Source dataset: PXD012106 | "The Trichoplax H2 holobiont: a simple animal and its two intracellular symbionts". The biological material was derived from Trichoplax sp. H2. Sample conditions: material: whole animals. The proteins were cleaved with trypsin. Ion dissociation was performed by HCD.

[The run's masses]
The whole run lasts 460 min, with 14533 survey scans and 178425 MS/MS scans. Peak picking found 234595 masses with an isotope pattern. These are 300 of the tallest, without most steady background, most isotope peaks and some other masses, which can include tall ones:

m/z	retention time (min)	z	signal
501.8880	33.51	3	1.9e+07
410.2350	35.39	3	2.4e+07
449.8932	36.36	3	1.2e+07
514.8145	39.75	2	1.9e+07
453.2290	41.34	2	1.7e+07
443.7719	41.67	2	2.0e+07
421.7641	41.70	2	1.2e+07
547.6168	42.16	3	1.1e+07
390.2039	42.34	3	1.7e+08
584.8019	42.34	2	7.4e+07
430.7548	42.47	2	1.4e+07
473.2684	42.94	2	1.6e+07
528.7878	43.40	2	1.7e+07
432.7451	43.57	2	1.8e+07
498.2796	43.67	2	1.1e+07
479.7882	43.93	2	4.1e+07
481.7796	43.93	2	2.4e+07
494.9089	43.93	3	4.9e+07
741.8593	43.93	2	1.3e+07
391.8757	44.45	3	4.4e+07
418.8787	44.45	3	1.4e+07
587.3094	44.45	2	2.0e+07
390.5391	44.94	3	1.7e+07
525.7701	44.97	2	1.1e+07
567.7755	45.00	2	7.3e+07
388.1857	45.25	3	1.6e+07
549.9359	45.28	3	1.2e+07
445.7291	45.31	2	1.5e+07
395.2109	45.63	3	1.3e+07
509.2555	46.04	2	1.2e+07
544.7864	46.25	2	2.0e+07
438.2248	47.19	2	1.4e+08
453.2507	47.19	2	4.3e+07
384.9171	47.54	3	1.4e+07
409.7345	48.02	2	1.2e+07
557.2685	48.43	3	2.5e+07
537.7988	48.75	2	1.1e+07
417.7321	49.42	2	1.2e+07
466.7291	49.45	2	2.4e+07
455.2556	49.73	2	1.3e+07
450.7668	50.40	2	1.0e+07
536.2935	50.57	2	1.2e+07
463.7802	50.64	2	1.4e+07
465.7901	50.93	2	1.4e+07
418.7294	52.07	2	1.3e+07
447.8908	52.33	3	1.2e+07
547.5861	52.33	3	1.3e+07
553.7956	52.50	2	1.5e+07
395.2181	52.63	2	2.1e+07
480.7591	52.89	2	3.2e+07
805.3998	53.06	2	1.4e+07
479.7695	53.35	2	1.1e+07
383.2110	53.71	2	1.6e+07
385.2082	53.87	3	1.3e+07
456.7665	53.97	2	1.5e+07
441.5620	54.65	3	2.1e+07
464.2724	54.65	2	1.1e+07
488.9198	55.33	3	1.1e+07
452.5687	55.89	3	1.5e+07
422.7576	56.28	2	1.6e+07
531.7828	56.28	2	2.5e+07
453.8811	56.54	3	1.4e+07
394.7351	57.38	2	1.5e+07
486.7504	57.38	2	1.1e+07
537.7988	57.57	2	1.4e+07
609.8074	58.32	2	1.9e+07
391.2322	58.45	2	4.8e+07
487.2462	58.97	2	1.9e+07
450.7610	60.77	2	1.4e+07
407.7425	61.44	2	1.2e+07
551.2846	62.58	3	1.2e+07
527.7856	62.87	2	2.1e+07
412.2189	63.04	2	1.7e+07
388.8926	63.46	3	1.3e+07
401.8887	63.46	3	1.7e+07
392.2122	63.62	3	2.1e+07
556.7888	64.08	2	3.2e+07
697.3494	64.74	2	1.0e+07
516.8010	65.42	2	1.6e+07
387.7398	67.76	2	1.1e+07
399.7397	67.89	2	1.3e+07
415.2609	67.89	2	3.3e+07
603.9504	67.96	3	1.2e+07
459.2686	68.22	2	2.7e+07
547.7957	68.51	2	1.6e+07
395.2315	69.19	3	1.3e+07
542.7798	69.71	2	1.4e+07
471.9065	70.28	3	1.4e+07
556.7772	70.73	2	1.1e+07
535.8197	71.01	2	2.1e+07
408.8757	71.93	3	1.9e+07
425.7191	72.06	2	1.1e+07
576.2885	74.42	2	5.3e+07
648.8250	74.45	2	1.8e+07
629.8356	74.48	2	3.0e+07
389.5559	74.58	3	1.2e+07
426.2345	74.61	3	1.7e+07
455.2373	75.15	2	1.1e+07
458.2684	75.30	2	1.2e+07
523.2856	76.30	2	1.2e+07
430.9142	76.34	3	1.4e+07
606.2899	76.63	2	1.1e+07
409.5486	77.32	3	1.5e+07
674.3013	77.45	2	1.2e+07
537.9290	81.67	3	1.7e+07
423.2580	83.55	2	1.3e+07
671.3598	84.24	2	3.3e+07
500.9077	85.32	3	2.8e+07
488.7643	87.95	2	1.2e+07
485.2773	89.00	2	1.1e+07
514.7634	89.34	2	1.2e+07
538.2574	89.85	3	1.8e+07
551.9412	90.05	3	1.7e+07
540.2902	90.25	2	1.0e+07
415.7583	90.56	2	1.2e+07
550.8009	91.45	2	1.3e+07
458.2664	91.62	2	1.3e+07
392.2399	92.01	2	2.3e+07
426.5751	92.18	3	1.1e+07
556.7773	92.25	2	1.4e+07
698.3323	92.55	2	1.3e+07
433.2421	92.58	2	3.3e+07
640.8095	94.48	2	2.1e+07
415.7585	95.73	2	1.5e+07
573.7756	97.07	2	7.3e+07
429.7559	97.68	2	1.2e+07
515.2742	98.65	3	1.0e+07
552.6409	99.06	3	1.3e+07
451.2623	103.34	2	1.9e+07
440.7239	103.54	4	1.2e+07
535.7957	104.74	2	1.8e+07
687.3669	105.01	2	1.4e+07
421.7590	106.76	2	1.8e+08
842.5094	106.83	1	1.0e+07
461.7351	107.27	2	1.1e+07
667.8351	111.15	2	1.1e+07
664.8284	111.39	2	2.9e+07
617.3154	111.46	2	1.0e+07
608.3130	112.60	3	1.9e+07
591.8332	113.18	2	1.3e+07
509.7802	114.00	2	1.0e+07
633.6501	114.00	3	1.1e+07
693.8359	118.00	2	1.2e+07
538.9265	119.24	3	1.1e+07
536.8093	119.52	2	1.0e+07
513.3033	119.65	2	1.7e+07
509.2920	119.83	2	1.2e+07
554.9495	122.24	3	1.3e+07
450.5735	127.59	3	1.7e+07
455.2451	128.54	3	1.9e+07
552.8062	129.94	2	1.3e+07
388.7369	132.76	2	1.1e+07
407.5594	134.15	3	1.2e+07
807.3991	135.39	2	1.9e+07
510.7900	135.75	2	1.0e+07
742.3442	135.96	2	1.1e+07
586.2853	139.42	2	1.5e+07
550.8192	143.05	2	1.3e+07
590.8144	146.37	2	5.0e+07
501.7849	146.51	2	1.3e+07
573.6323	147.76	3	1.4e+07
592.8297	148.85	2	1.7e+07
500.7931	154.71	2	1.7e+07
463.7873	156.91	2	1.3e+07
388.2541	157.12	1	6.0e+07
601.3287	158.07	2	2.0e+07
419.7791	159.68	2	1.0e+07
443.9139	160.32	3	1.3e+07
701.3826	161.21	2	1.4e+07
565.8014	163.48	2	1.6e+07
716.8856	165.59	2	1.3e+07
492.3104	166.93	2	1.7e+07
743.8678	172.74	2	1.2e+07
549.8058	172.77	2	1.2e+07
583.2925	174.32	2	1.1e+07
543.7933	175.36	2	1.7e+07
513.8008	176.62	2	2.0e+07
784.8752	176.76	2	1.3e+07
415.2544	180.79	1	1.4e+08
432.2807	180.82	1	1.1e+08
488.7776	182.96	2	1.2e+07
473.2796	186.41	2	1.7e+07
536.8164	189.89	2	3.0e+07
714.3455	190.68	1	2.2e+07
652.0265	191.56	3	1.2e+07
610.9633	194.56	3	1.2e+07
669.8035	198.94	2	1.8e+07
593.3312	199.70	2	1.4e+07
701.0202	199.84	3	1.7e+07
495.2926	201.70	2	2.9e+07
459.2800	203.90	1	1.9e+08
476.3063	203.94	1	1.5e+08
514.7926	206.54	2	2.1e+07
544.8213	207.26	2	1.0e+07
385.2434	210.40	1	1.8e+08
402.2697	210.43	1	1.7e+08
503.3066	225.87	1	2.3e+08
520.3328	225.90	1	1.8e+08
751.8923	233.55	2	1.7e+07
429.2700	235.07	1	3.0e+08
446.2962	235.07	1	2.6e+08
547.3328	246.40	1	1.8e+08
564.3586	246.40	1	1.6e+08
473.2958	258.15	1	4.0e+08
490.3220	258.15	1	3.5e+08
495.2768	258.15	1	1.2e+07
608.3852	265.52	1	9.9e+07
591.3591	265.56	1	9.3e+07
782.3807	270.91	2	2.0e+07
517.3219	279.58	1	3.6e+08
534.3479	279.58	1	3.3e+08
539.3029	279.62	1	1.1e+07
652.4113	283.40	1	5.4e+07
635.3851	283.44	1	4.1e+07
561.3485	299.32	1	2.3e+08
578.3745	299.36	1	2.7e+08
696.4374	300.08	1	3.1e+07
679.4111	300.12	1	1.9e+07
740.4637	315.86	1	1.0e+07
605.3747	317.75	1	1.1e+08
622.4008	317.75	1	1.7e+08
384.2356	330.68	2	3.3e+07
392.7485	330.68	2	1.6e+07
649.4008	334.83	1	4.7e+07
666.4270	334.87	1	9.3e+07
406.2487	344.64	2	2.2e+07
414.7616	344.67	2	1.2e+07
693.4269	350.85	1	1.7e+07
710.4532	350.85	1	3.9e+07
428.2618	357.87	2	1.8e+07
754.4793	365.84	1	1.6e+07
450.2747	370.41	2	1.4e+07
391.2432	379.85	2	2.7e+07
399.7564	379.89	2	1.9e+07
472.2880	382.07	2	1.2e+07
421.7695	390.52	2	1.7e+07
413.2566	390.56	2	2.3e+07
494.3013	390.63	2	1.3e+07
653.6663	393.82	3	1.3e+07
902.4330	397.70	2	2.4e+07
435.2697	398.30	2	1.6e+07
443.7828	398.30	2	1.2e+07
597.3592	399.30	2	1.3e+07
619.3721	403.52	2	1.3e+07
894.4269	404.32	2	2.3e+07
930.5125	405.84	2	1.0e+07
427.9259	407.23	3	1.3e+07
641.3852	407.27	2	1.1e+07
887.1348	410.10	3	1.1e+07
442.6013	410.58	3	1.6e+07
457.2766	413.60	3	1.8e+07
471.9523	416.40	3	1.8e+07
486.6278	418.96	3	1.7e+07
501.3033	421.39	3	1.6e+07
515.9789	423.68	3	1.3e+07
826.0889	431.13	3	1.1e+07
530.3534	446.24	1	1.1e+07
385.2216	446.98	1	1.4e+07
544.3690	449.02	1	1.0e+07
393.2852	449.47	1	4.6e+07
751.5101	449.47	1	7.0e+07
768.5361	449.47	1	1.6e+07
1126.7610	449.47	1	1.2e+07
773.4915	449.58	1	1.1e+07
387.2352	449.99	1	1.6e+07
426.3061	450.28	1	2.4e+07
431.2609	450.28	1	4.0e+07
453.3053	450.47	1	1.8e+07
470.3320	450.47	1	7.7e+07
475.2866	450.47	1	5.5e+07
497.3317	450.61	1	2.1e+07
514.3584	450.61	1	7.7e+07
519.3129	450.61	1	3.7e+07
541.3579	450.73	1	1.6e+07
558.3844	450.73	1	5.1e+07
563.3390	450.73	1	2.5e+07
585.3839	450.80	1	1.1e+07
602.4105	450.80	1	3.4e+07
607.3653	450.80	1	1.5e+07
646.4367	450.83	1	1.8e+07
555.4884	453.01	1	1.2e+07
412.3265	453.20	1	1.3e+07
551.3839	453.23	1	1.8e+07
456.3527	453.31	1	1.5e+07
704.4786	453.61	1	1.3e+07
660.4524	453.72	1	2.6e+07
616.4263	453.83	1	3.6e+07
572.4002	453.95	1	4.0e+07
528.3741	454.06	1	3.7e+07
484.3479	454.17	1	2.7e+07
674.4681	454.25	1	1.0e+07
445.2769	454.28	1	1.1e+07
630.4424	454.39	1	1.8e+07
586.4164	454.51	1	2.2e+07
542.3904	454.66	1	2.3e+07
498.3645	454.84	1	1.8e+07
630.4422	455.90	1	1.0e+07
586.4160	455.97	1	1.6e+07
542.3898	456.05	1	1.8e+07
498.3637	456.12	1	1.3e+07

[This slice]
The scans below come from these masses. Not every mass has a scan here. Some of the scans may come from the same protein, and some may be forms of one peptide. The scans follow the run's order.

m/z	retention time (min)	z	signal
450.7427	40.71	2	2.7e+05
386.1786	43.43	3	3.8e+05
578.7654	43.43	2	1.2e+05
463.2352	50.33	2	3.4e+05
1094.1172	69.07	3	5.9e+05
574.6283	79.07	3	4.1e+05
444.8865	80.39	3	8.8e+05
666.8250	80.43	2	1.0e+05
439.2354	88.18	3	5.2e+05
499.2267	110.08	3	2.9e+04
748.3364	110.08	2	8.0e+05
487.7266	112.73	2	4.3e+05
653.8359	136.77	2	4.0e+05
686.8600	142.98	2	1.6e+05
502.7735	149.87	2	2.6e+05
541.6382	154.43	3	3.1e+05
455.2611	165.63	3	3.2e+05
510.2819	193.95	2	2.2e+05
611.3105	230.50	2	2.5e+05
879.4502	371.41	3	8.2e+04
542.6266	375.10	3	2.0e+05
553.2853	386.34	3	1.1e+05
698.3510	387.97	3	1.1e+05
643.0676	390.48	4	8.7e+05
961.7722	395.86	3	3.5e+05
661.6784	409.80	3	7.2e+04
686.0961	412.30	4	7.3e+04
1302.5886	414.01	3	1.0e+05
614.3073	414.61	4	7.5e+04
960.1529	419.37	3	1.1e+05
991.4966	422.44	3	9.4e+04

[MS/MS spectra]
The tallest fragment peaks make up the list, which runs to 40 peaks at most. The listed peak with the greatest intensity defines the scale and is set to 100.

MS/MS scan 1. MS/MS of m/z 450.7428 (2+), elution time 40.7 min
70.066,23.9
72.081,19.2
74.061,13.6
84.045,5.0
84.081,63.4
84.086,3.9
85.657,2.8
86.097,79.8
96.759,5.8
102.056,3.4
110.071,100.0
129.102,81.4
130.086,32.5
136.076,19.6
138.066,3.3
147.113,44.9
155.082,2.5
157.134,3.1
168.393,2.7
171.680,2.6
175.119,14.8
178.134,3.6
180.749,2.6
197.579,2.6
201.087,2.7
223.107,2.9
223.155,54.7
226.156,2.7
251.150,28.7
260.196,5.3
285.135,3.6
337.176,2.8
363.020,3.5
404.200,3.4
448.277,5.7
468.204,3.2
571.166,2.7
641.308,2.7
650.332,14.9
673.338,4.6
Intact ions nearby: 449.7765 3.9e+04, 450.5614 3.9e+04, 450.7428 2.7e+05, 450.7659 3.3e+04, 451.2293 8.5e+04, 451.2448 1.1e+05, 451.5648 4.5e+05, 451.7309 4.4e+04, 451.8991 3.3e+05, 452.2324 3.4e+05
Top hit: HISDSTLK
Conf.: fairly high
Source protein: U5 small nuclear ribonucleoprotein 200 kDa helicase (TRIADDRAFT_51100, B3SBW2, Trichoplax adhaerens)
What each peak is: imm T = 74.061, imm K-NH3 = 84.081, imm L/I = 86.097, imm H = 110.071, y1-H2O = 129.102, y1-NH3 = 130.086, y1 = 147.113, a2 = 223.155, b2 = 251.150, y2 = 260.196, y4 = 448.277, y6 = 650.332

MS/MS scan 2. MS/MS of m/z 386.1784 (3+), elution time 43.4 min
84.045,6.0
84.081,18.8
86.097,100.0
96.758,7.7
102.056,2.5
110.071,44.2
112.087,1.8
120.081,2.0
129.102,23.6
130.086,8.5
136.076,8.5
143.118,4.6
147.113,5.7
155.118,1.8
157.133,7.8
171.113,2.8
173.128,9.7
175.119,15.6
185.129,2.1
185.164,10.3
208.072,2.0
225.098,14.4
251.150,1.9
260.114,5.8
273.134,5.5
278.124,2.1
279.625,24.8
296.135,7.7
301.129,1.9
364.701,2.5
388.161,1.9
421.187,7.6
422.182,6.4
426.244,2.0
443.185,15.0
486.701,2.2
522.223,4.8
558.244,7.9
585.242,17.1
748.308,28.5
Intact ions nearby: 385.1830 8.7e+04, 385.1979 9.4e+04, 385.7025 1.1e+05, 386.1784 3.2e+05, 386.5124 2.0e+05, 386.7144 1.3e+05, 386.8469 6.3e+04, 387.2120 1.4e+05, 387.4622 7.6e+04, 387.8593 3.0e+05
Top hit: IASHYYC[Carbamidomethyl]SR
Conf.: high
Source protein: U5 small nuclear ribonucleoprotein 200 kDa helicase (TRIADDRAFT_51100, B3SBW2, Trichoplax adhaerens)
What each peak is: imm L/I = 86.097, imm H = 110.071, imm R-NH3 = 112.087, imm Y = 136.076, a2 = 157.133, y1 = 175.119, b2 = 185.129, internal SH = 225.098, internal HY-CO = 273.134, internal ASH-H2O = 278.124, internal ASH = 296.135, internal HY = 301.129, internal SHY = 388.161, y3 = 422.182, y6 2+ = 443.185, y7 2+ = 486.701, y8 2+ = 522.223, y4 = 585.242, y5 = 748.308

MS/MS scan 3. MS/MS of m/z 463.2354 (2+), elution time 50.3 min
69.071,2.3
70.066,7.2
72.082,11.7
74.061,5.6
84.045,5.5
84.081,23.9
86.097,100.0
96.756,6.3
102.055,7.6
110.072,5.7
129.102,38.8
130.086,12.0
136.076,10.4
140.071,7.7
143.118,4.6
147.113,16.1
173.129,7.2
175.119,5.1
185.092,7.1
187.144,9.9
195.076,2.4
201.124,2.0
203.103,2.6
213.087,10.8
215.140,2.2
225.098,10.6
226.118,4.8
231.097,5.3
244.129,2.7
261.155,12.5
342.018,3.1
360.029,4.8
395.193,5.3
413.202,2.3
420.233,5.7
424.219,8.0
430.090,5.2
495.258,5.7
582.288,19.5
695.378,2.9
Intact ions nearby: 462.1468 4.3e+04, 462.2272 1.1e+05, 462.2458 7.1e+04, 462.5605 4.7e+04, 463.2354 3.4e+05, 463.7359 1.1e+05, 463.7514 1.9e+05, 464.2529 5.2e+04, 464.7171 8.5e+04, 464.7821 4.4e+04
Top hit: ETISAYNK
Conf.: high
Source protein: U5 small nuclear ribonucleoprotein 200 kDa helicase (TRIADDRAFT_51100, B3SBW2, Trichoplax adhaerens)
What each peak is: imm T = 74.061, imm E-H2O = 84.045, imm K-NH3 = 84.081, imm L/I = 86.097, a1 = 102.055, y1-H2O = 129.102, y1-NH3 = 130.086, imm Y = 136.076, y1 = 147.113, internal IS-CO = 173.129, internal TI-CO = 187.144, internal IS = 201.124, a2 = 203.103, b2-H2O = 213.087, internal TI = 215.140, b2 = 231.097, y2-NH3 = 244.129, y2 = 261.155, b4-H2O = 413.202, y3 = 424.219, y4 = 495.258, y5 = 582.288, y6 = 695.378

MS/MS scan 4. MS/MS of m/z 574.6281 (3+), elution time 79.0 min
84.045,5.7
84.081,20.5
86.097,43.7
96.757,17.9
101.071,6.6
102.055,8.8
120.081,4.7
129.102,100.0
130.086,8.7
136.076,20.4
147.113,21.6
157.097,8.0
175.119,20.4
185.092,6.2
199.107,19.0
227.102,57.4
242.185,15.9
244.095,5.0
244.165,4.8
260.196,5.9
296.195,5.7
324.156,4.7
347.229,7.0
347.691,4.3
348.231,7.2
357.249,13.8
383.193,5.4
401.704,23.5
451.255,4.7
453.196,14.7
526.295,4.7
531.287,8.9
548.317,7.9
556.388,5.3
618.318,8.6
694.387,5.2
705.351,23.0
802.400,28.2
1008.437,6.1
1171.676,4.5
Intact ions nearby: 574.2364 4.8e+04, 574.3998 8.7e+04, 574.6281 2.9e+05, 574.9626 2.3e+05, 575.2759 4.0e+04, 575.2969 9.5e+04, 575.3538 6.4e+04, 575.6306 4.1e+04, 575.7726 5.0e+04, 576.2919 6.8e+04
Top hit: LKPEPEPEPSSGVAER
Conf.: fairly high
Source protein: Calponin-homology (CH) domain-containing protein (TRIADDRAFT_58131, B3S0Y6, Trichoplax adhaerens)
What each peak is: imm E-H2O = 84.045, imm K-NH3 = 84.081, imm L/I = 86.097, imm E = 102.055, y1 = 175.119, b2 = 242.185, internal PEP = 324.156, b6 2+ = 347.691, y8 2+ = 401.704, b4-NH3 = 451.255, internal PEPE = 453.196, y5 = 531.287, y6 = 618.318, y7 = 705.351, y8 = 802.400

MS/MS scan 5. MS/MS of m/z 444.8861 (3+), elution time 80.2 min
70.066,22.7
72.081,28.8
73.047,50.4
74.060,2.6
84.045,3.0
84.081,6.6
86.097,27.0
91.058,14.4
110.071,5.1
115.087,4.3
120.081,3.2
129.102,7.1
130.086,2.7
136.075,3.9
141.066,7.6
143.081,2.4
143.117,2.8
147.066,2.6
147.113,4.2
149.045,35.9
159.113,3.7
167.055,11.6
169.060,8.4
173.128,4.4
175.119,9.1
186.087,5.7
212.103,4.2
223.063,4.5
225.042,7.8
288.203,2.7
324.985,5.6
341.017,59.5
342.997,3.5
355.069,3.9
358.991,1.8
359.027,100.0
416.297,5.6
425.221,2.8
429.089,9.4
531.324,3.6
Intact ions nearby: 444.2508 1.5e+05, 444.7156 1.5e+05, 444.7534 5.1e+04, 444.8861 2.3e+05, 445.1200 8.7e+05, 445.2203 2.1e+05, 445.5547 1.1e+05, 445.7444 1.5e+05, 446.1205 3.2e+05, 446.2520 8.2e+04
Top hit: ANPNSHLNFYR
Conf.: fairly high
Source protein: Glycosyl hydrolase family 13 catalytic domain-containing protein (TRIADDRAFT_1842, B3RKN8, Trichoplax adhaerens)
What each peak is: imm P = 70.066, imm L/I = 86.097, imm H = 110.071, imm F = 120.081, imm Y = 136.075, b2-NH3 = 169.060, y1 = 175.119, b2 = 186.087, y6 2+ = 425.221

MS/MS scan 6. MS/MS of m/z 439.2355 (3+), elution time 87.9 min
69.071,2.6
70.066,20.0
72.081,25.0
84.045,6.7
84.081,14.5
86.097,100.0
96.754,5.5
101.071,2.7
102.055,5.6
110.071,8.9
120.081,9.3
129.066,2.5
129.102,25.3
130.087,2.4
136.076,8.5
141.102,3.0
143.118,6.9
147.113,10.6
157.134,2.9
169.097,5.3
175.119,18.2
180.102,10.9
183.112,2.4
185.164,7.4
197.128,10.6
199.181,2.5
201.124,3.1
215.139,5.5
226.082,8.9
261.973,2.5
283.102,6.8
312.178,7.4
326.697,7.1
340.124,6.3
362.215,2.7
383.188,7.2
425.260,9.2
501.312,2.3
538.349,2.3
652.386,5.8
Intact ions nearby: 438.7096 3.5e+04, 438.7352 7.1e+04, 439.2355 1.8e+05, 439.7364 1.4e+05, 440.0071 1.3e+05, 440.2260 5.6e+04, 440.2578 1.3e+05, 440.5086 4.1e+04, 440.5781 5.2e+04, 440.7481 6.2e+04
Top hit: YIHSYNILHR
Conf.: high
Source protein: non-specific serine/threonine protein kinase (TRIADDRAFT_19228, B3RM78, Trichoplax adhaerens)
What each peak is: imm L/I = 86.097, imm H = 110.071, imm Y = 136.076, y1 = 175.119, y2 = 312.178, y5 2+ = 326.697, y3 = 425.260, y4 = 538.349, y5 = 652.386

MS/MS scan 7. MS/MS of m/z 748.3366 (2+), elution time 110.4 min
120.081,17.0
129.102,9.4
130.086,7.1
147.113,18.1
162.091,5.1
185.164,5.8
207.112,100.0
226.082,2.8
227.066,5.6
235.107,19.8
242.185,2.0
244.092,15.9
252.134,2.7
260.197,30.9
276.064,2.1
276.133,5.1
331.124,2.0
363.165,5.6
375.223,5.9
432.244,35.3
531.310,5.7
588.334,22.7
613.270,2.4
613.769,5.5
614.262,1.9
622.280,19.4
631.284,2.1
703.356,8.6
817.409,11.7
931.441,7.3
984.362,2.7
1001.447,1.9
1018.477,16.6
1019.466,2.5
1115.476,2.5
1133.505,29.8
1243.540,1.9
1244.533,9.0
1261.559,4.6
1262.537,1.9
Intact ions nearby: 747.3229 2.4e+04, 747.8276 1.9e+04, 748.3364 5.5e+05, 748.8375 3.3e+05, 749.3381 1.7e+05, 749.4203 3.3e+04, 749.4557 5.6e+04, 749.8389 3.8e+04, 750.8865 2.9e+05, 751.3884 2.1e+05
Top hit: SFQDSNNDGVGDLK
Conf.: high
Source protein: Glycosyl hydrolase family 13 catalytic domain-containing protein (TRIADDRAFT_1842, B3RKN8, Trichoplax adhaerens)
What each peak is: imm F = 120.081, y1-H2O = 129.102, y1-NH3 = 130.086, y1 = 147.113, a2 = 207.112, b2 = 235.107, y2-H2O = 242.185, internal QD = 244.092, y2 = 260.197, internal FQ = 276.133, internal QDS = 331.124, b3 = 363.165, y3 = 375.223, y4 = 432.244, y5 = 531.310, y6 = 588.334, y12-H2O 2+ = 622.280, y12 2+ = 631.284, y7 = 703.356, y8 = 817.409, y9 = 931.441, y10-NH3 = 1001.447, y10 = 1018.477, y11 = 1133.505, y12-NH3 = 1244.533, y12 = 1261.559

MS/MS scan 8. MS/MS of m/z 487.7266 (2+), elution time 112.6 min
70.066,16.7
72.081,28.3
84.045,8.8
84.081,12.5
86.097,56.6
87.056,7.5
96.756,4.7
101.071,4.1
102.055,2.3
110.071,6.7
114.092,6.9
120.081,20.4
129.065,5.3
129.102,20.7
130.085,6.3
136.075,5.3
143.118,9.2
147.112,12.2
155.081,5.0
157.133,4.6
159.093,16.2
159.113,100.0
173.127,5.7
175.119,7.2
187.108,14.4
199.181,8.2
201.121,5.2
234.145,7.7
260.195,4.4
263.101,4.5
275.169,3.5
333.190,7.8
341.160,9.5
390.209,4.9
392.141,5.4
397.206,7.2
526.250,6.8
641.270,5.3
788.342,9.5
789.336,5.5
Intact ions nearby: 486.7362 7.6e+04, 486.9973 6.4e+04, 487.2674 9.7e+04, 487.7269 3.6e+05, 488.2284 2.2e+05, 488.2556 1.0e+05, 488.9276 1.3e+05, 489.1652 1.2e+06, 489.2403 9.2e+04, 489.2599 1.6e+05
Top hit: SVFDEYSK
Conf.: high
Source protein: Glycosyl hydrolase family 13 catalytic domain-containing protein (TRIADDRAFT_1842, B3RKN8, Trichoplax adhaerens)
What each peak is: imm V = 72.081, imm E-H2O = 84.045, imm K-NH3 = 84.081, imm E = 102.055, imm F = 120.081, y1-H2O = 129.102, y1-NH3 = 130.085, imm Y = 136.075, y1 = 147.112, a2 = 159.113, b2 = 187.108, y2 = 234.145, internal FD = 263.101, y3 = 397.206, y4 = 526.250, y5 = 641.270, y6 = 788.342

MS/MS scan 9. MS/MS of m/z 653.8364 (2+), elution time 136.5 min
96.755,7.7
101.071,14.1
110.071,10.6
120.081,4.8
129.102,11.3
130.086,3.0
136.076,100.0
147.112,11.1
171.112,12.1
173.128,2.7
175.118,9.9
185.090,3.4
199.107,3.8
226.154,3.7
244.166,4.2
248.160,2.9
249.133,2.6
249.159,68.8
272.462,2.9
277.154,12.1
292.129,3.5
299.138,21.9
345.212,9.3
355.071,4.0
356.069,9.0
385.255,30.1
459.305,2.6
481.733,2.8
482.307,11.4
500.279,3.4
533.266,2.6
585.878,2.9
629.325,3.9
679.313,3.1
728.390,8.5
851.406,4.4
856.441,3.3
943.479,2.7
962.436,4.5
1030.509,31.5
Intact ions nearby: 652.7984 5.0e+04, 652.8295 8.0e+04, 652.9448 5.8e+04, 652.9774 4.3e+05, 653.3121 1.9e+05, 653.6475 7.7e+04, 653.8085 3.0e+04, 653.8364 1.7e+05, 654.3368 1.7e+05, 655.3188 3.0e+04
Top hit: YISSQVEDPIR
Conf.: high
Source protein: U5 small nuclear ribonucleoprotein 200 kDa helicase (TRIADDRAFT_51100, B3SBW2, Trichoplax adhaerens)
What each peak is: imm Q = 101.071, imm Y = 136.076, y1 = 175.118, a2 = 249.159, b2 = 277.154, y3 = 385.255, y4 = 500.279, y5 = 629.325, y6 = 728.390, y7 = 856.441, y8 = 943.479, y9 = 1030.509

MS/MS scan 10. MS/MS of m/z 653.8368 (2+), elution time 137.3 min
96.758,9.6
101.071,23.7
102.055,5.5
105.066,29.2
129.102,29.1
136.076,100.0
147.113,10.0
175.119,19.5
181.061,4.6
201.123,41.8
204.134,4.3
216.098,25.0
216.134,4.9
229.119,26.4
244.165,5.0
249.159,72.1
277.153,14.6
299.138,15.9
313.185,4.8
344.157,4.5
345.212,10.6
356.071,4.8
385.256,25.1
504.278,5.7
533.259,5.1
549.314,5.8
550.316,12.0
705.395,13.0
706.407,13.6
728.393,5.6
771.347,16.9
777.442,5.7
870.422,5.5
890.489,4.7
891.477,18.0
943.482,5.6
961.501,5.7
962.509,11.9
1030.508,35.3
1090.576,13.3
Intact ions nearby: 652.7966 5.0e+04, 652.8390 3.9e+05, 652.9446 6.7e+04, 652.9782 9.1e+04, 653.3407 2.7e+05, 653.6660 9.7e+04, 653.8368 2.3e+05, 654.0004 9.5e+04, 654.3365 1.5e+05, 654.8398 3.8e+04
Same precursor as scan 9. The peaks in common include that scan's b2, y1, y3, y6, y8 and y9.
Top hit: YISSQVEDPIR
Conf.: high
Source protein: U5 small nuclear ribonucleoprotein 200 kDa helicase (TRIADDRAFT_51100, B3SBW2, Trichoplax adhaerens)
What each peak is: imm Q = 101.071, imm E = 102.055, imm Y = 136.076, y1 = 175.119, internal IS = 201.123, internal SQ = 216.098, internal VE = 229.119, a2 = 249.159, b2 = 277.153, y3 = 385.256, y6 = 728.393, y8 = 943.482, y9 = 1030.508

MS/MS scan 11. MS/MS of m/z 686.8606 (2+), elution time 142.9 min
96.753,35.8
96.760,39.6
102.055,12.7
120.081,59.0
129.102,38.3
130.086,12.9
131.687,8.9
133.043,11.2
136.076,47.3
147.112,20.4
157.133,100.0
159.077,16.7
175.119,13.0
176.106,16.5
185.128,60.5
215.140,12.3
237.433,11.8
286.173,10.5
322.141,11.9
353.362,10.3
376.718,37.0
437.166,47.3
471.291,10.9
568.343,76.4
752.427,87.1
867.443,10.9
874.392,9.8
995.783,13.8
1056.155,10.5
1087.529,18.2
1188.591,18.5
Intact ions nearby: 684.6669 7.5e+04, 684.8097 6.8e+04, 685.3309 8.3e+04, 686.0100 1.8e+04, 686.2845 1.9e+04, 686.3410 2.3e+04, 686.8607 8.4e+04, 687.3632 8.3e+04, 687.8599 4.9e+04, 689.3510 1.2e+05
Top hit: ALTGYDPSPPQVK
Conf.: high
Source protein: Calponin-homology (CH) domain-containing protein (TRIADDRAFT_58131, B3S0Y6, Trichoplax adhaerens)
What each peak is: y1-H2O = 129.102, y1-NH3 = 130.086, imm Y = 136.076, y1 = 147.112, a2 = 157.133, internal TG = 159.077, b2 = 185.128, internal LT = 215.140, b3 = 286.173, internal TGY = 322.141, y7 2+ = 376.718, internal TGYD = 437.166, y4 = 471.291, y5 = 568.343, y7 = 752.427, y8 = 867.443, y10 = 1087.529, y11 = 1188.591

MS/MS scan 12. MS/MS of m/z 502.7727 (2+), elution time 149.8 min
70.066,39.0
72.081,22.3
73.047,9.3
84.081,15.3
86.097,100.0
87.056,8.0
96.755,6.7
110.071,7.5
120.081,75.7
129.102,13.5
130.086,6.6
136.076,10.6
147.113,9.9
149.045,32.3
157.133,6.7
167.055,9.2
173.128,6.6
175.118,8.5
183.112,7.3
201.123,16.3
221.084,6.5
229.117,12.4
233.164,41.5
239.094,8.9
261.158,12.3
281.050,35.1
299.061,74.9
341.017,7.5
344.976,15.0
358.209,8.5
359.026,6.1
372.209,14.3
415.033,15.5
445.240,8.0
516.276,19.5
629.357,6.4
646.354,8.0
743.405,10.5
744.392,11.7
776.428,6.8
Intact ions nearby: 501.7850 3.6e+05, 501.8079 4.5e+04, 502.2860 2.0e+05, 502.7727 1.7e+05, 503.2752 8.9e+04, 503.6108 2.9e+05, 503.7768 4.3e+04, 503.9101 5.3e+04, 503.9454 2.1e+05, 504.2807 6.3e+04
Top hit: LDFIASGPGK
Conf.: high
Source protein: U5 small nuclear ribonucleoprotein 200 kDa helicase (TRIADDRAFT_51100, B3SBW2, Trichoplax adhaerens)
What each peak is: imm P = 70.066, imm K-NH3 = 84.081, imm L/I = 86.097, imm F = 120.081, y1-H2O = 129.102, y1-NH3 = 130.086, y1 = 147.113, a2 = 201.123, b2 = 229.117, internal FI-CO = 233.164, internal FI = 261.158, y4 = 358.209, y5 = 445.240, y6 = 516.276, y7 = 629.357, y8 = 776.428

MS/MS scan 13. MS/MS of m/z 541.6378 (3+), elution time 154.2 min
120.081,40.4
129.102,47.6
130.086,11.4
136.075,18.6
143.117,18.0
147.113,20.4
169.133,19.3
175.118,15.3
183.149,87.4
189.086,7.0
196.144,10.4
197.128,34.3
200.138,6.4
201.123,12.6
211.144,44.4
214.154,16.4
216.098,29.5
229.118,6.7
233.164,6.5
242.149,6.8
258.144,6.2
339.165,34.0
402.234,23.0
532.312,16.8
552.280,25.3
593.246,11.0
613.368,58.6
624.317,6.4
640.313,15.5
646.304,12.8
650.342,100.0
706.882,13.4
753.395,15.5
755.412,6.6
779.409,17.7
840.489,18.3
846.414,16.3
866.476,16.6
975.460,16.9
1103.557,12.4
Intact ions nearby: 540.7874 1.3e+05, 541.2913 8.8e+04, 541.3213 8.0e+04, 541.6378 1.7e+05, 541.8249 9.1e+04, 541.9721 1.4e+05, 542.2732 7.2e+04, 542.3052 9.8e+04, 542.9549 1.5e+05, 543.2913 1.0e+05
Top hit: IPIPVKESIDEPSAK
Conf.: high
Source protein: U5 small nuclear ribonucleoprotein 200 kDa helicase (TRIADDRAFT_51100, B3SBW2, Trichoplax adhaerens)
What each peak is: y1-H2O = 129.102, y1-NH3 = 130.086, y1 = 147.113, internal PV-CO = 169.133, a2 = 183.149, internal PV = 197.128, y2-H2O = 200.138, y2-NH3 = 201.123, b2 = 211.144, internal ID = 229.118, internal KE = 258.144, y4 = 402.234, y10 2+ = 552.280, y6 = 646.304, y12 2+ = 650.342, y13 2+ = 706.882, y14 2+ = 755.412, y8 = 846.414, y9 = 975.460, y10 = 1103.557

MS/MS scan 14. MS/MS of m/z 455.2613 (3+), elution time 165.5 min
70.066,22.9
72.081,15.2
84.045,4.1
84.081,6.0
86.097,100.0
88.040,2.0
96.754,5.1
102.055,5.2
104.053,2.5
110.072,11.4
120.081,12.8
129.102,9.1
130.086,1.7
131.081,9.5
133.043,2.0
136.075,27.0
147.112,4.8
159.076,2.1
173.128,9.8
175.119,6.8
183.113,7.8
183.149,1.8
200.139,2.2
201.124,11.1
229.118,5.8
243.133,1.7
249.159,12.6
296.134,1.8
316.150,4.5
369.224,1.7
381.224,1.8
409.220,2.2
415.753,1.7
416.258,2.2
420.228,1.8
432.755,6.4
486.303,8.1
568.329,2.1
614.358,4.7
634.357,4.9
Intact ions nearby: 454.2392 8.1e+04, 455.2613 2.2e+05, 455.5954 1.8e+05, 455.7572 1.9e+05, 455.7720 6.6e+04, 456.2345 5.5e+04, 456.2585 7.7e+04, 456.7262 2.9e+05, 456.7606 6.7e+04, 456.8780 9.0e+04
Top hit: LDISAHIQPITR
Conf.: fairly high
Source protein: U5 small nuclear ribonucleoprotein 200 kDa helicase (TRIADDRAFT_51100, B3SBW2, Trichoplax adhaerens)
What each peak is: imm P = 70.066, imm Q-NH3 = 84.045, imm L/I = 86.097, imm D = 88.040, imm H = 110.072, internal SA-CO = 131.081, internal SA = 159.076, y1 = 175.119, a2 = 201.124, b2 = 229.118, internal SAH = 296.134, internal DIS = 316.150, internal ISAH = 409.220, y7 2+ = 432.755, y4 = 486.303, y10 2+ = 568.329, y5 = 614.358

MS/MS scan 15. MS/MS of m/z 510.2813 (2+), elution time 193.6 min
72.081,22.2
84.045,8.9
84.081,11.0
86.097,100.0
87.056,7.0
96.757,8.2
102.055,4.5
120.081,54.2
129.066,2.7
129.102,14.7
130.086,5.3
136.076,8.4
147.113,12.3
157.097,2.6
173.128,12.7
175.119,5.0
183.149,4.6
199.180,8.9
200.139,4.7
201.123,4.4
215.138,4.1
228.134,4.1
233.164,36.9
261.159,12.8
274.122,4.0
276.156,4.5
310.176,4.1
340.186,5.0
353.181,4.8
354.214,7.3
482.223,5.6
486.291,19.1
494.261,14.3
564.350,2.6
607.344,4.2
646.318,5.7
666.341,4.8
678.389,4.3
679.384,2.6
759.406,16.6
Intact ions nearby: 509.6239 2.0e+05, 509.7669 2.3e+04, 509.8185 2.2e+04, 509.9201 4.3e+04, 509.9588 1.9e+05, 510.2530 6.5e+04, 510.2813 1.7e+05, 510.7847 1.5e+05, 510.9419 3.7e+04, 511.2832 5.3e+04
Top hit: FLLC[Carbamidomethyl]PIEK
Conf.: high
Source protein: U5 small nuclear ribonucleoprotein 200 kDa helicase (TRIADDRAFT_51100, B3SBW2, Trichoplax adhaerens)
What each peak is: imm E-H2O = 84.045, imm K-NH3 = 84.081, imm L/I = 86.097, imm E = 102.055, imm F = 120.081, y1-H2O = 129.102, y1-NH3 = 130.086, y1 = 147.113, a2 = 233.164, b2 = 261.159, internal LC[Carbamidomethyl] = 274.122, y2 = 276.156, internal PIE = 340.186, y4 = 486.291, y5 = 646.318, y6 = 759.406
Probable co-eluting peptide: KGPAPLNLEIPSYK (3+, m/z 509.62): y2 = 310.176, b4 = 354.214, y4 = 494.261, b6 = 564.350, y5 = 607.344, b7 = 678.389

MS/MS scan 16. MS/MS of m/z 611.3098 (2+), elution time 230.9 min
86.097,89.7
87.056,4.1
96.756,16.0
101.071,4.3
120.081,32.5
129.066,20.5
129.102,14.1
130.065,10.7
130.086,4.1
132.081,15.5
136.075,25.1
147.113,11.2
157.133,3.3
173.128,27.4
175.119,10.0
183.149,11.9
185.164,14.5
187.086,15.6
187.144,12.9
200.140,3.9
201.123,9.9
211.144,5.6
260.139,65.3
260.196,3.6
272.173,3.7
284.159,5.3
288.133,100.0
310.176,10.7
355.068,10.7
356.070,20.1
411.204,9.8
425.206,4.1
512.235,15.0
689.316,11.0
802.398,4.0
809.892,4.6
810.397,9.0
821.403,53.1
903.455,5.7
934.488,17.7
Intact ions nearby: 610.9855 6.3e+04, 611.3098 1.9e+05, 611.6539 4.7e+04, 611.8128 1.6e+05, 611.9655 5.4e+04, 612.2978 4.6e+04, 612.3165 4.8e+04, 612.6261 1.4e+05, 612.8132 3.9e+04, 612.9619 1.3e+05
Top hit: TWLPIADDYK
Conf.: high
Source protein: Glycosyl hydrolase family 13 catalytic domain-containing protein (TRIADDRAFT_1842, B3RKN8, Trichoplax adhaerens)
What each peak is: imm L/I = 86.097, y1-H2O = 129.102, y1-NH3 = 130.086, imm Y = 136.075, y1 = 147.113, internal LP-CO = 183.149, internal LP = 211.144, a2 = 260.139, b2 = 288.133, y2 = 310.176, y7 2+ = 411.204, y3 = 425.206, internal PIADD = 512.235, y7 = 821.403, y8 = 934.488

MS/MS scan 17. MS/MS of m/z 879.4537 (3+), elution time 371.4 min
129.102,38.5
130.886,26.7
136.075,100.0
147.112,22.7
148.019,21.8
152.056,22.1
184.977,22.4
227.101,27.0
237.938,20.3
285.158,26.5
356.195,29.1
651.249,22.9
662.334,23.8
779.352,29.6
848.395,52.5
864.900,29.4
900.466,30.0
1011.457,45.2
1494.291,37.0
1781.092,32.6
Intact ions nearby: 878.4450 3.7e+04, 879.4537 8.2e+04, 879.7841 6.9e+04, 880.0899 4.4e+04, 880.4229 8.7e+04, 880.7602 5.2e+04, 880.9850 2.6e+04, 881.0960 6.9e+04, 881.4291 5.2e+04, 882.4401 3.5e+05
Top hit: AVNAVNLLLPGTPTTYYGEEINMR
Conf.: fairly high
Source protein: Glycosyl hydrolase family 13 catalytic domain-containing protein (TRIADDRAFT_1842, B3RKN8, Trichoplax adhaerens)
What each peak is: imm Y = 136.075, b3 = 285.158, b4 = 356.195, y5 = 662.334, y13-NH3 2+ = 779.352, y7 = 848.395, y15 2+ = 864.900, y8 = 1011.457

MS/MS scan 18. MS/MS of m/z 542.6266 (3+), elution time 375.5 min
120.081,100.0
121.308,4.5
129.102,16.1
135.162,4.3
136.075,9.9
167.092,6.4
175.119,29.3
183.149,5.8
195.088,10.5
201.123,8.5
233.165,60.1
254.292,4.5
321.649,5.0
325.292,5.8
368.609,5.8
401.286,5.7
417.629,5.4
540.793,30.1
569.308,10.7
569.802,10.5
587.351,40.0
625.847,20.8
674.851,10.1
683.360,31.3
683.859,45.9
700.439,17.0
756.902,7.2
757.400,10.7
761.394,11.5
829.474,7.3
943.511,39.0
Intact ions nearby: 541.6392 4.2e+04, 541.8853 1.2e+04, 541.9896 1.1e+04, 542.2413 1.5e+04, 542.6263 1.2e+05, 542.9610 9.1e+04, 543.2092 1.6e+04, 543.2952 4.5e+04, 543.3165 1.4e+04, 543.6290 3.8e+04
Top hit: LFDLGHNEIGELIR
Conf.: high
Source protein: U5 small nuclear ribonucleoprotein 200 kDa helicase (TRIADDRAFT_51100, B3SBW2, Trichoplax adhaerens)
What each peak is: imm F = 120.081, internal GH-CO = 167.092, y1 = 175.119, internal GH = 195.088, a2 = 233.165, y3 = 401.286, y9 2+ = 540.793, y10 2+ = 569.308, y5 = 587.351, y11 2+ = 625.847, y12-NH3 2+ = 674.851, b6 = 683.360, y6 = 700.439, y13 2+ = 756.902, y13 2+ isotope = 757.400, y7 = 829.474, y8 = 943.511

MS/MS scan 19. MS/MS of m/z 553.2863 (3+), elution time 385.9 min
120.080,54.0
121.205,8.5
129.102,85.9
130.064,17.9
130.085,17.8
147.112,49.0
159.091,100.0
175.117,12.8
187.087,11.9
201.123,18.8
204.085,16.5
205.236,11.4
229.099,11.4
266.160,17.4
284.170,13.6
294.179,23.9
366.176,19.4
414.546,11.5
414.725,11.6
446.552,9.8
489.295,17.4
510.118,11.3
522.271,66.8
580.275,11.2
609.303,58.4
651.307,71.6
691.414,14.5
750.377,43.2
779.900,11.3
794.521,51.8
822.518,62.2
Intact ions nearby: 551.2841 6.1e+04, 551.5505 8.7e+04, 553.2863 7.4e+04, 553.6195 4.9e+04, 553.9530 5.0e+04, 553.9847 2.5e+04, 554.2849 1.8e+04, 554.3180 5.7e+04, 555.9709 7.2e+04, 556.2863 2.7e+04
Top hit: DIHVDAVWLSPMFK
Conf.: high
Source protein: Glycosyl hydrolase family 13 catalytic domain-containing protein (TRIADDRAFT_1842, B3RKN8, Trichoplax adhaerens)
What each peak is: imm F = 120.080, y1-H2O = 129.102, y1-NH3 = 130.085, y1 = 147.112, imm W = 159.091, a2 = 201.123, internal PM = 229.099, y2 = 294.179, b3 = 366.176, y4 = 522.271, b5 = 580.275, y5 = 609.303, b6 = 651.307, b7 = 750.377

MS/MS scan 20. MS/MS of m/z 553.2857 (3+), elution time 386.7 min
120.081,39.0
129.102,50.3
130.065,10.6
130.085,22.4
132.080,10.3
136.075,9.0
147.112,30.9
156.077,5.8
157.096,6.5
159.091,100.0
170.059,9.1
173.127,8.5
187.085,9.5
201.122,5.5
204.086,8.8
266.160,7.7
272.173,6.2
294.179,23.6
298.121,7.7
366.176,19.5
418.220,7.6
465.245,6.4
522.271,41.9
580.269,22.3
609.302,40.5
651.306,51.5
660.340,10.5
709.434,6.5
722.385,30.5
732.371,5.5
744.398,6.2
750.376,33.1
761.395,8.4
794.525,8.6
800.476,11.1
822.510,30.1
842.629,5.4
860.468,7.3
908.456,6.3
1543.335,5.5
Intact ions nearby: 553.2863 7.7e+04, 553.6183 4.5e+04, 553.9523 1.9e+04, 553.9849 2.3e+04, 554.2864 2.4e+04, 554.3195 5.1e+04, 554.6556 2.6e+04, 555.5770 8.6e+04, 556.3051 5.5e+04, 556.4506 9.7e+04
The same precursor as scan 19. The peaks in common include that scan's b3, b5, b6, b7, y1, y2, y4 and y5.
Top hit: DIHVDAVWLSPMFK
Conf.: high
Source protein: Glycosyl hydrolase family 13 catalytic domain-containing protein (TRIADDRAFT_1842, B3RKN8, Trichoplax adhaerens)
What each peak is: imm F = 120.081, y1-H2O = 129.102, y1-NH3 = 130.085, y1 = 147.112, imm W = 159.091, a2 = 201.122, y2 = 294.179, b3 = 366.176, b4 = 465.245, y4 = 522.271, b5 = 580.269, y5 = 609.302, b6 = 651.306, y6 = 722.385, b7-H2O = 732.371, b7 = 750.376, y7 = 908.456

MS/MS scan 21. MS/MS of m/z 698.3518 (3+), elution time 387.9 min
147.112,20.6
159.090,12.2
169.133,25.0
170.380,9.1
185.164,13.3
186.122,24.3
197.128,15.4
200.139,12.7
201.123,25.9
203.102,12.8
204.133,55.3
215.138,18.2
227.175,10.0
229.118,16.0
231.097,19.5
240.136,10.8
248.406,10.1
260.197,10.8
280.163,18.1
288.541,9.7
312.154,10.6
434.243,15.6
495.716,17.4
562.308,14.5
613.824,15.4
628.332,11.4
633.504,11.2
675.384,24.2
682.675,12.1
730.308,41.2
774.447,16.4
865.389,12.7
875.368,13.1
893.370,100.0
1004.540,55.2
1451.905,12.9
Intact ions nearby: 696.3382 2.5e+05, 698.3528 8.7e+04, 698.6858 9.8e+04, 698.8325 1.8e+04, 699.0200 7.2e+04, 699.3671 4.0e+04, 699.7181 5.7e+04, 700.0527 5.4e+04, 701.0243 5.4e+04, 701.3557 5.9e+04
Top hit: NHTYVDYPVTEVLQMVGK
Conf.: high
Source protein: U5 small nuclear ribonucleoprotein 200 kDa helicase (TRIADDRAFT_51100, B3SBW2, Trichoplax adhaerens)
What each peak is: y1 = 147.112, internal PV-CO = 169.133, y2-H2O = 186.122, internal PV = 197.128, internal VT = 201.123, internal TE-CO = 203.102, y2 = 204.133, internal EV = 229.118, internal TE = 231.097, y4 = 434.243, b8 2+ = 495.716, y5 = 562.308, y6 = 675.384, b6 = 730.308, y7 = 774.447, b7-H2O = 875.368, b7 = 893.370, y9 = 1004.540

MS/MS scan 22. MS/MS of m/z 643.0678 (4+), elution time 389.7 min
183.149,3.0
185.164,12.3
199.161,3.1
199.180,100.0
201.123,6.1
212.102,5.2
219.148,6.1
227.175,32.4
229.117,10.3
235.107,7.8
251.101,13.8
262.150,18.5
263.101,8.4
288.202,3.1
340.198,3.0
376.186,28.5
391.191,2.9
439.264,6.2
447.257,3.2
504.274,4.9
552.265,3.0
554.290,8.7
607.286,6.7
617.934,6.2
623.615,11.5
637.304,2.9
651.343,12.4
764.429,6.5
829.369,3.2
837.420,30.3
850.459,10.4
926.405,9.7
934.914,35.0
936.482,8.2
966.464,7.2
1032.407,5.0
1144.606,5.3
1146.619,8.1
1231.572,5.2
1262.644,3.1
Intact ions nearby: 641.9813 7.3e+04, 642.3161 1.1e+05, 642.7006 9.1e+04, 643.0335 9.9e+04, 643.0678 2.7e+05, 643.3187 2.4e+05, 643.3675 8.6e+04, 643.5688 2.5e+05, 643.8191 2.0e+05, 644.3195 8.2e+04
Top hit: LILDFVPNHSSDQHEWFIESR
Conf.: high
Source protein: Glycosyl hydrolase family 13 catalytic domain-containing protein (TRIADDRAFT_1842, B3RKN8, Trichoplax adhaerens)
What each peak is: a2 = 199.180, internal LD-CO = 201.123, internal PN = 212.102, b2 = 227.175, internal LD = 229.117, internal DF-CO = 235.107, y2 = 262.150, internal DF = 263.101, internal LDF = 376.186, y3 = 391.191, y4 = 504.274, y8 2+ = 552.265, y9-H2O 2+ = 607.286, y15 3+ = 623.615, y5 = 651.343, y13 2+ = 829.369, y6 = 837.420, y15-NH3 2+ = 926.405, y15 2+ = 934.914, y7 = 966.464, y9 = 1231.572

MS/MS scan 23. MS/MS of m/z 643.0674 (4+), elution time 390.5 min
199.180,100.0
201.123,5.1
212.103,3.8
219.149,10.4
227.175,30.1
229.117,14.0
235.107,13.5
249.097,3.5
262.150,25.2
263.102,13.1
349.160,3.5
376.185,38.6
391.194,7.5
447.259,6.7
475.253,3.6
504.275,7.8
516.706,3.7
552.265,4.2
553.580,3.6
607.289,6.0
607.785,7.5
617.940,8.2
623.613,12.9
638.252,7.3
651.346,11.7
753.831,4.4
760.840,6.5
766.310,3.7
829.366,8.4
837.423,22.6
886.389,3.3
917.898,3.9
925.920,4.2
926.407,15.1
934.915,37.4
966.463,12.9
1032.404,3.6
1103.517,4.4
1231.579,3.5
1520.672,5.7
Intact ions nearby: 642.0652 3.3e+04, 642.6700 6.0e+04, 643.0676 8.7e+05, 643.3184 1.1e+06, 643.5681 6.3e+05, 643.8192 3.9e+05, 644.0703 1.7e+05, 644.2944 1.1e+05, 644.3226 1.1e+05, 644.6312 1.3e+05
Same precursor as scan 22. Shared peaks include scan 22's y5, y6, y7, y8 2+, y9, y13 2+, y15 2+ and y15 3+.
Top hit: LILDFVPNHSSDQHEWFIESR
Conf.: high
Source protein: Glycosyl hydrolase family 13 catalytic domain-containing protein (TRIADDRAFT_1842, B3RKN8, Trichoplax adhaerens)
What each peak is: a2 = 199.180, internal LD-CO = 201.123, internal PN = 212.103, b2 = 227.175, internal LD = 229.117, internal DF-CO = 235.107, y2 = 262.150, internal DF = 263.102, internal PNH = 349.160, internal LDF = 376.185, y3 = 391.194, internal LDFV = 475.253, y4 = 504.275, y8 2+ = 552.265, y9-H2O 2+ = 607.289, y9-NH3 2+ = 607.785, y15 3+ = 623.613, internal PNHSSD = 638.252, y5 = 651.346, y12 2+ = 760.840, y13 2+ = 829.366, y6 = 837.423, y14 2+ = 886.389, y15-NH3 2+ = 926.407, y15 2+ = 934.915, y7 = 966.463, y8 = 1103.517, y9 = 1231.579, y12 = 1520.672

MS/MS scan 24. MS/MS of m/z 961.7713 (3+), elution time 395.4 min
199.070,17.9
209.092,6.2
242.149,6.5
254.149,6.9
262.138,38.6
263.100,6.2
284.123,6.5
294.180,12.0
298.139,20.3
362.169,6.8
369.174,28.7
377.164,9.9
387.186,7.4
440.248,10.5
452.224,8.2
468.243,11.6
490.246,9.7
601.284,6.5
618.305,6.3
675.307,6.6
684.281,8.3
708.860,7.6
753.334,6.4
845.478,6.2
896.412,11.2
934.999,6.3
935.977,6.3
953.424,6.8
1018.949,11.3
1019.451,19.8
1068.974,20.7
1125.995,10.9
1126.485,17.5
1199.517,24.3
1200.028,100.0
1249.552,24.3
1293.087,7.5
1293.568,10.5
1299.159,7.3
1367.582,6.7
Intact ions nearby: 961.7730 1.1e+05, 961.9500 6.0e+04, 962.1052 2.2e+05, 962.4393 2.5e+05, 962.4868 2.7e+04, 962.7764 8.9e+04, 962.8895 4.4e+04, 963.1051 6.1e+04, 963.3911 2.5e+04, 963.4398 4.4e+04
Top hit: GIESVFDVMDMEDGERNDLLQLDDK
Conf.: fairly high
Source protein: U5 small nuclear ribonucleoprotein 200 kDa helicase (TRIADDRAFT_51100, B3SBW2, Trichoplax adhaerens)
What each peak is: y2 = 262.138, internal VFD = 362.169, b4-H2O = 369.174, y3 = 377.164, b4 = 387.186, b5-H2O = 468.243, y4 = 490.246, y5-NH3 = 601.284, y5 = 618.305, y16 2+ = 953.424, y17 2+ = 1018.949, y17 2+ isotope = 1019.451, y19 2+ = 1125.995, y20 2+ = 1199.517

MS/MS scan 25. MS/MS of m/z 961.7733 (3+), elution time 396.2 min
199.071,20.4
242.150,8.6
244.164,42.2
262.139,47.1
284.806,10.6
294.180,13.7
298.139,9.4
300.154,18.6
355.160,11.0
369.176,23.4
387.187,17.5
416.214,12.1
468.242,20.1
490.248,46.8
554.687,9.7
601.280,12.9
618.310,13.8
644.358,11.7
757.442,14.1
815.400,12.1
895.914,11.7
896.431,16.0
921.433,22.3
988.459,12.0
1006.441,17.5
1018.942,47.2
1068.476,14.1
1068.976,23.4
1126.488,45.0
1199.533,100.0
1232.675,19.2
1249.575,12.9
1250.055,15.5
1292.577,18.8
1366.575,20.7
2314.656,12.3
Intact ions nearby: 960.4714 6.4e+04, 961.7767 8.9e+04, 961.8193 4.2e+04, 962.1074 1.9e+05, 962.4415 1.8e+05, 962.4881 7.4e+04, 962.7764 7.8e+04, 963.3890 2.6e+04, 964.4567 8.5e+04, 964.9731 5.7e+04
Same precursor as scan 24. The peaks in common include scan 24's b4, y2, y4, y5, y17 2+ and y20 2+.
Top hit: GIESVFDVMDMEDGERNDLLQLDDK
Conf.: fairly high
Source protein: U5 small nuclear ribonucleoprotein 200 kDa helicase (TRIADDRAFT_51100, B3SBW2, Trichoplax adhaerens)
What each peak is: internal LQ = 242.150, y2 = 262.139, b3 = 300.154, b4-H2O = 369.176, b4 = 387.187, b5-H2O = 468.242, y4 = 490.248, y5-NH3 = 601.280, y5 = 618.310, y15 2+ = 895.914, y17 2+ = 1018.942, y18 2+ = 1068.476, y18 2+ isotope = 1068.976, y20 2+ = 1199.533, y22 2+ = 1292.577

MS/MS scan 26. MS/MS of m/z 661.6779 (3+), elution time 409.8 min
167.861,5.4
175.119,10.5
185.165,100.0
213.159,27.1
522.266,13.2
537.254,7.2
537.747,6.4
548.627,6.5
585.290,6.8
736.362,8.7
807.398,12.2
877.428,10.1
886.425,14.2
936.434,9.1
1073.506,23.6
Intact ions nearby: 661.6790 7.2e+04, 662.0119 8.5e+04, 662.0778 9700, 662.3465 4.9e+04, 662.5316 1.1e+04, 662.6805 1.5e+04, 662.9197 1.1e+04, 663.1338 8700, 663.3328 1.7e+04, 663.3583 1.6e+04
Top hit: VIELDNLIHEAVDAFER
Conf.: fairly high
Source protein: Calponin-homology (CH) domain-containing protein (TRIADDRAFT_58131, B3S0Y6, Trichoplax adhaerens)
What each peak is: y1 = 175.119, a2 = 185.165, b2 = 213.159, y4 = 522.266, y9 2+ = 537.254, y6 = 736.362, y7 = 807.398, y15-NH3 2+ = 877.428, y8 = 936.434, y9 = 1073.506

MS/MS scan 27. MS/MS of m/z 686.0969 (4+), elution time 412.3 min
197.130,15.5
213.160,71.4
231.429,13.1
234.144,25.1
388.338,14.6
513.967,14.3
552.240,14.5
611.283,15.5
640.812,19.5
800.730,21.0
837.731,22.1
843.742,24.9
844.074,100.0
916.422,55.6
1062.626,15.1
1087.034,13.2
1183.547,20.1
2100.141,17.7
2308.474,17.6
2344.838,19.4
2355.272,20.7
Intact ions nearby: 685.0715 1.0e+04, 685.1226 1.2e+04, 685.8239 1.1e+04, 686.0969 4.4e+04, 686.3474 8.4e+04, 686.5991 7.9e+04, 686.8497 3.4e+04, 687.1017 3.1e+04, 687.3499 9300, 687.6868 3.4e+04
Top hit: VIELDNLIHEAVDAFERGELDESK
Conf.: low
Source protein: Calponin-homology (CH) domain-containing protein (TRIADDRAFT_58131, B3S0Y6, Trichoplax adhaerens), if the peptide is right
What each peak is: b2 = 213.160, y2 = 234.144, y16 3+ = 611.283, y11 2+ = 640.812, y21 3+ = 800.730, y22 3+ = 843.742, y16 2+ = 916.422

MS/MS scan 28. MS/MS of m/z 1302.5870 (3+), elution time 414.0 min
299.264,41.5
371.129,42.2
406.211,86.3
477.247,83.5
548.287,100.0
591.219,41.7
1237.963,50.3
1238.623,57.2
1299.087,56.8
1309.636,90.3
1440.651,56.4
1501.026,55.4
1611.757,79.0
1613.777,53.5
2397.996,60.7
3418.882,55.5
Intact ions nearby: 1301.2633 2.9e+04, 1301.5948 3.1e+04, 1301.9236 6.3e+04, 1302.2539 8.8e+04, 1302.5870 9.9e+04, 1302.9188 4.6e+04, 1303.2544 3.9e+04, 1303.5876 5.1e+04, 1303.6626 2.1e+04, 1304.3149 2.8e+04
Top hit: SPMKDFGYDVSDYTDVDPIFGNMADFDSLLAAMQK with an M+2 precursor
Conf.: low
Source protein: Glycosyl hydrolase family 13 catalytic domain-containing protein (TRIADDRAFT_1842, B3RKN8, Trichoplax adhaerens), if the peptide is right
What each peak is: y3 = 406.211, y4 = 477.247, y5 = 548.287, y11 = 1238.623, y12 = 1309.636, y15 = 1611.757

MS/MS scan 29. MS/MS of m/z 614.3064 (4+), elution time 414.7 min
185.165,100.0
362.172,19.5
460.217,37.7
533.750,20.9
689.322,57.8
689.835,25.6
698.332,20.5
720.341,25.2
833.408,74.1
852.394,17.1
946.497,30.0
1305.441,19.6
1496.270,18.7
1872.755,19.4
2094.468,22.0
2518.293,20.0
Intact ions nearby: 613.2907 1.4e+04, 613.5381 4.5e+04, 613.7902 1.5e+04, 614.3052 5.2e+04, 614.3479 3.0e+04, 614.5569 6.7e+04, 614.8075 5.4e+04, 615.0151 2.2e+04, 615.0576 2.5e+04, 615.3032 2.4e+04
Top hit: HLSDHLSEFVETILDDLQQSK
Conf.: fairly high
Source protein: U5 small nuclear ribonucleoprotein 200 kDa helicase (TRIADDRAFT_51100, B3SBW2, Trichoplax adhaerens)
What each peak is: b8 2+ = 460.217, b9 2+ = 533.750, b12-H2O 2+ = 689.322, b12 2+ = 698.332, y7 = 833.408, y8 = 946.497

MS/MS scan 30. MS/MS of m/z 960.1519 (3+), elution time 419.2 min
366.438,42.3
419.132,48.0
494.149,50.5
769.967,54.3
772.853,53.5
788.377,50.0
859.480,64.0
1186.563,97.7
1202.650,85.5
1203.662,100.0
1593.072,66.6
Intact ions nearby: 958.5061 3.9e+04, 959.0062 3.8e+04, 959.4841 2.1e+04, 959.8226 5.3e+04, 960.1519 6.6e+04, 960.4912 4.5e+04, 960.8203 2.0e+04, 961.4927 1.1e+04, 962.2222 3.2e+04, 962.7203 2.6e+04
Top hit: KIDGAEDQETVFQNVETILEEVLEK with an M+2 precursor
Conf.: low
Source protein: Calponin-homology (CH) domain-containing protein (TRIADDRAFT_58131, B3S0Y6, Trichoplax adhaerens), if the peptide is right
What each peak is: b14 2+ = 788.377, y7 = 859.480, b11 = 1186.563, y10 = 1202.650, y10 isotope = 1203.662

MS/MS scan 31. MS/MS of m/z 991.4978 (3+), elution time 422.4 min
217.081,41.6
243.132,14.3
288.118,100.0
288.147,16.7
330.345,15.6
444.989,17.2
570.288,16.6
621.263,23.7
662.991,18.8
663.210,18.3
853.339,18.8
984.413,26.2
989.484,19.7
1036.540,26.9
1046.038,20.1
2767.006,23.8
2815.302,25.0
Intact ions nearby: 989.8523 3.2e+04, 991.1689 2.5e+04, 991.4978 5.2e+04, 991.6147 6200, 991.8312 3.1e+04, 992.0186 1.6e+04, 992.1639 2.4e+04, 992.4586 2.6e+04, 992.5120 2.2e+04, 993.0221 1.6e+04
Top hit: SEAFWIFIEDVDGEALLHSEYFLLK with an M+1 precursor
Conf.: fairly high
Source protein: U5 small nuclear ribonucleoprotein 200 kDa helicase (TRIADDRAFT_51100, B3SBW2, Trichoplax adhaerens)
What each peak is: b2 = 217.081, internal IE = 243.132, b3 = 288.118, b5 = 621.263, y17 2+ = 989.484, y8 = 1036.540, y18 2+ = 1046.038

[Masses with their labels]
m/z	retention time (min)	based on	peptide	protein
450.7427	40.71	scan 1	HISDSTLK	U5 small nuclear ribonucleoprotein 200 kDa helicase (B3SBW2)
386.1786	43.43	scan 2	IASHYYC[Carbamidomethyl]SR	U5 small nuclear ribonucleoprotein 200 kDa helicase (B3SBW2)
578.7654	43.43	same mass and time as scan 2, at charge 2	IASHYYC[Carbamidomethyl]SR	U5 small nuclear ribonucleoprotein 200 kDa helicase (B3SBW2)
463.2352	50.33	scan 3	ETISAYNK	U5 small nuclear ribonucleoprotein 200 kDa helicase (B3SBW2)
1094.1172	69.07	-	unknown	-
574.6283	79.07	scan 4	LKPEPEPEPSSGVAER	Calponin-homology (CH) domain-containing protein (B3S0Y6)
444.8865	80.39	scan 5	ANPNSHLNFYR	Glycosyl hydrolase family 13 catalytic domain-containing protein (B3RKN8)
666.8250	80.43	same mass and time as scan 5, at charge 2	ANPNSHLNFYR	Glycosyl hydrolase family 13 catalytic domain-containing protein (B3RKN8)
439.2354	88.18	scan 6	YIHSYNILHR	non-specific serine/threonine protein kinase (B3RM78)
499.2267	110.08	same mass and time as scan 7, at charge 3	SFQDSNNDGVGDLK	Glycosyl hydrolase family 13 catalytic domain-containing protein (B3RKN8)
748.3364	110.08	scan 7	SFQDSNNDGVGDLK	Glycosyl hydrolase family 13 catalytic domain-containing protein (B3RKN8)
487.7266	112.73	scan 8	SVFDEYSK	Glycosyl hydrolase family 13 catalytic domain-containing protein (B3RKN8)
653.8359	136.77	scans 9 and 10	YISSQVEDPIR	U5 small nuclear ribonucleoprotein 200 kDa helicase (B3SBW2)
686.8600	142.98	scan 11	ALTGYDPSPPQVK	Calponin-homology (CH) domain-containing protein (B3S0Y6)
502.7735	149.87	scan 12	LDFIASGPGK	U5 small nuclear ribonucleoprotein 200 kDa helicase (B3SBW2)
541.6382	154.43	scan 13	IPIPVKESIDEPSAK	U5 small nuclear ribonucleoprotein 200 kDa helicase (B3SBW2)
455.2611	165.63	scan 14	LDISAHIQPITR	U5 small nuclear ribonucleoprotein 200 kDa helicase (B3SBW2)
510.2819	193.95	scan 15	FLLC[Carbamidomethyl]PIEK	U5 small nuclear ribonucleoprotein 200 kDa helicase (B3SBW2)
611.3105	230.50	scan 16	TWLPIADDYK	Glycosyl hydrolase family 13 catalytic domain-containing protein (B3RKN8)
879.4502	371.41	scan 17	AVNAVNLLLPGTPTTYYGEEINMR	Glycosyl hydrolase family 13 catalytic domain-containing protein (B3RKN8)
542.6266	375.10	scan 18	LFDLGHNEIGELIR	U5 small nuclear ribonucleoprotein 200 kDa helicase (B3SBW2)
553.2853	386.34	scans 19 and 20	DIHVDAVWLSPMFK	Glycosyl hydrolase family 13 catalytic domain-containing protein (B3RKN8)
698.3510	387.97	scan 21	NHTYVDYPVTEVLQMVGK	U5 small nuclear ribonucleoprotein 200 kDa helicase (B3SBW2)
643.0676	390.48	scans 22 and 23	LILDFVPNHSSDQHEWFIESR	Glycosyl hydrolase family 13 catalytic domain-containing protein (B3RKN8)
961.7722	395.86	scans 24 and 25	GIESVFDVMDMEDGERNDLLQLDDK	U5 small nuclear ribonucleoprotein 200 kDa helicase (B3SBW2)
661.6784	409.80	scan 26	VIELDNLIHEAVDAFER	Calponin-homology (CH) domain-containing protein (B3S0Y6)
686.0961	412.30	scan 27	VIELDNLIHEAVDAFERGELDESK (uncertain)	Calponin-homology (CH) domain-containing protein (B3S0Y6), if the peptide is right
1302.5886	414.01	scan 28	SPMKDFGYDVSDYTDVDPIFGNMADFDSLLAAMQK with an M+2 precursor (uncertain)	Glycosyl hydrolase family 13 catalytic domain-containing protein (B3RKN8), if the peptide is right
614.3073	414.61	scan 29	HLSDHLSEFVETILDDLQQSK	U5 small nuclear ribonucleoprotein 200 kDa helicase (B3SBW2)
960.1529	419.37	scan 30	KIDGAEDQETVFQNVETILEEVLEK with an M+2 precursor (uncertain)	Calponin-homology (CH) domain-containing protein (B3S0Y6), if the peptide is right
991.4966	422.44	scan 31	SEAFWIFIEDVDGEALLHSEYFLLK with an M+1 precursor	U5 small nuclear ribonucleoprotein 200 kDa helicase (B3SBW2)

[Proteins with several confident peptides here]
- Scans 1, 2, 3, 9, 10, 12, 13, 14, 15, 18, 21, 24, 25, 29 and 31: 13 peptides of U5 small nuclear ribonucleoprotein 200 kDa helicase (TRIADDRAFT_51100, B3SBW2, Trichoplax adhaerens). These scans cover residues 986-1002, 1043-1057, 1152-1165, 1183-1194, 1217-1241, 1476-1486, 1589-1596, 1603-1610, 1673-1690, 1780-1800, 1978-2002 and 2092-2101 of its 2140 residues.
- Scans 4, 11 and 26: 3 peptides of Calponin-homology (CH) domain-containing protein (TRIADDRAFT_58131, B3S0Y6, Trichoplax adhaerens). These scans cover residues 599-615, 803-815 and 964-979 of its 1967 residues. Scans 27 and 30 may belong here too.
- Scans 5, 7, 8, 16, 17, 19, 20, 22 and 23: 7 peptides of Glycosyl hydrolase family 13 catalytic domain-containing protein (TRIADDRAFT_1842, B3RKN8, Trichoplax adhaerens). These scans cover residues 23-36, 47-60, 100-120, 261-268, 356-379, 429-438 and 447-457 of its 465 residues. Scan 28 may belong here too.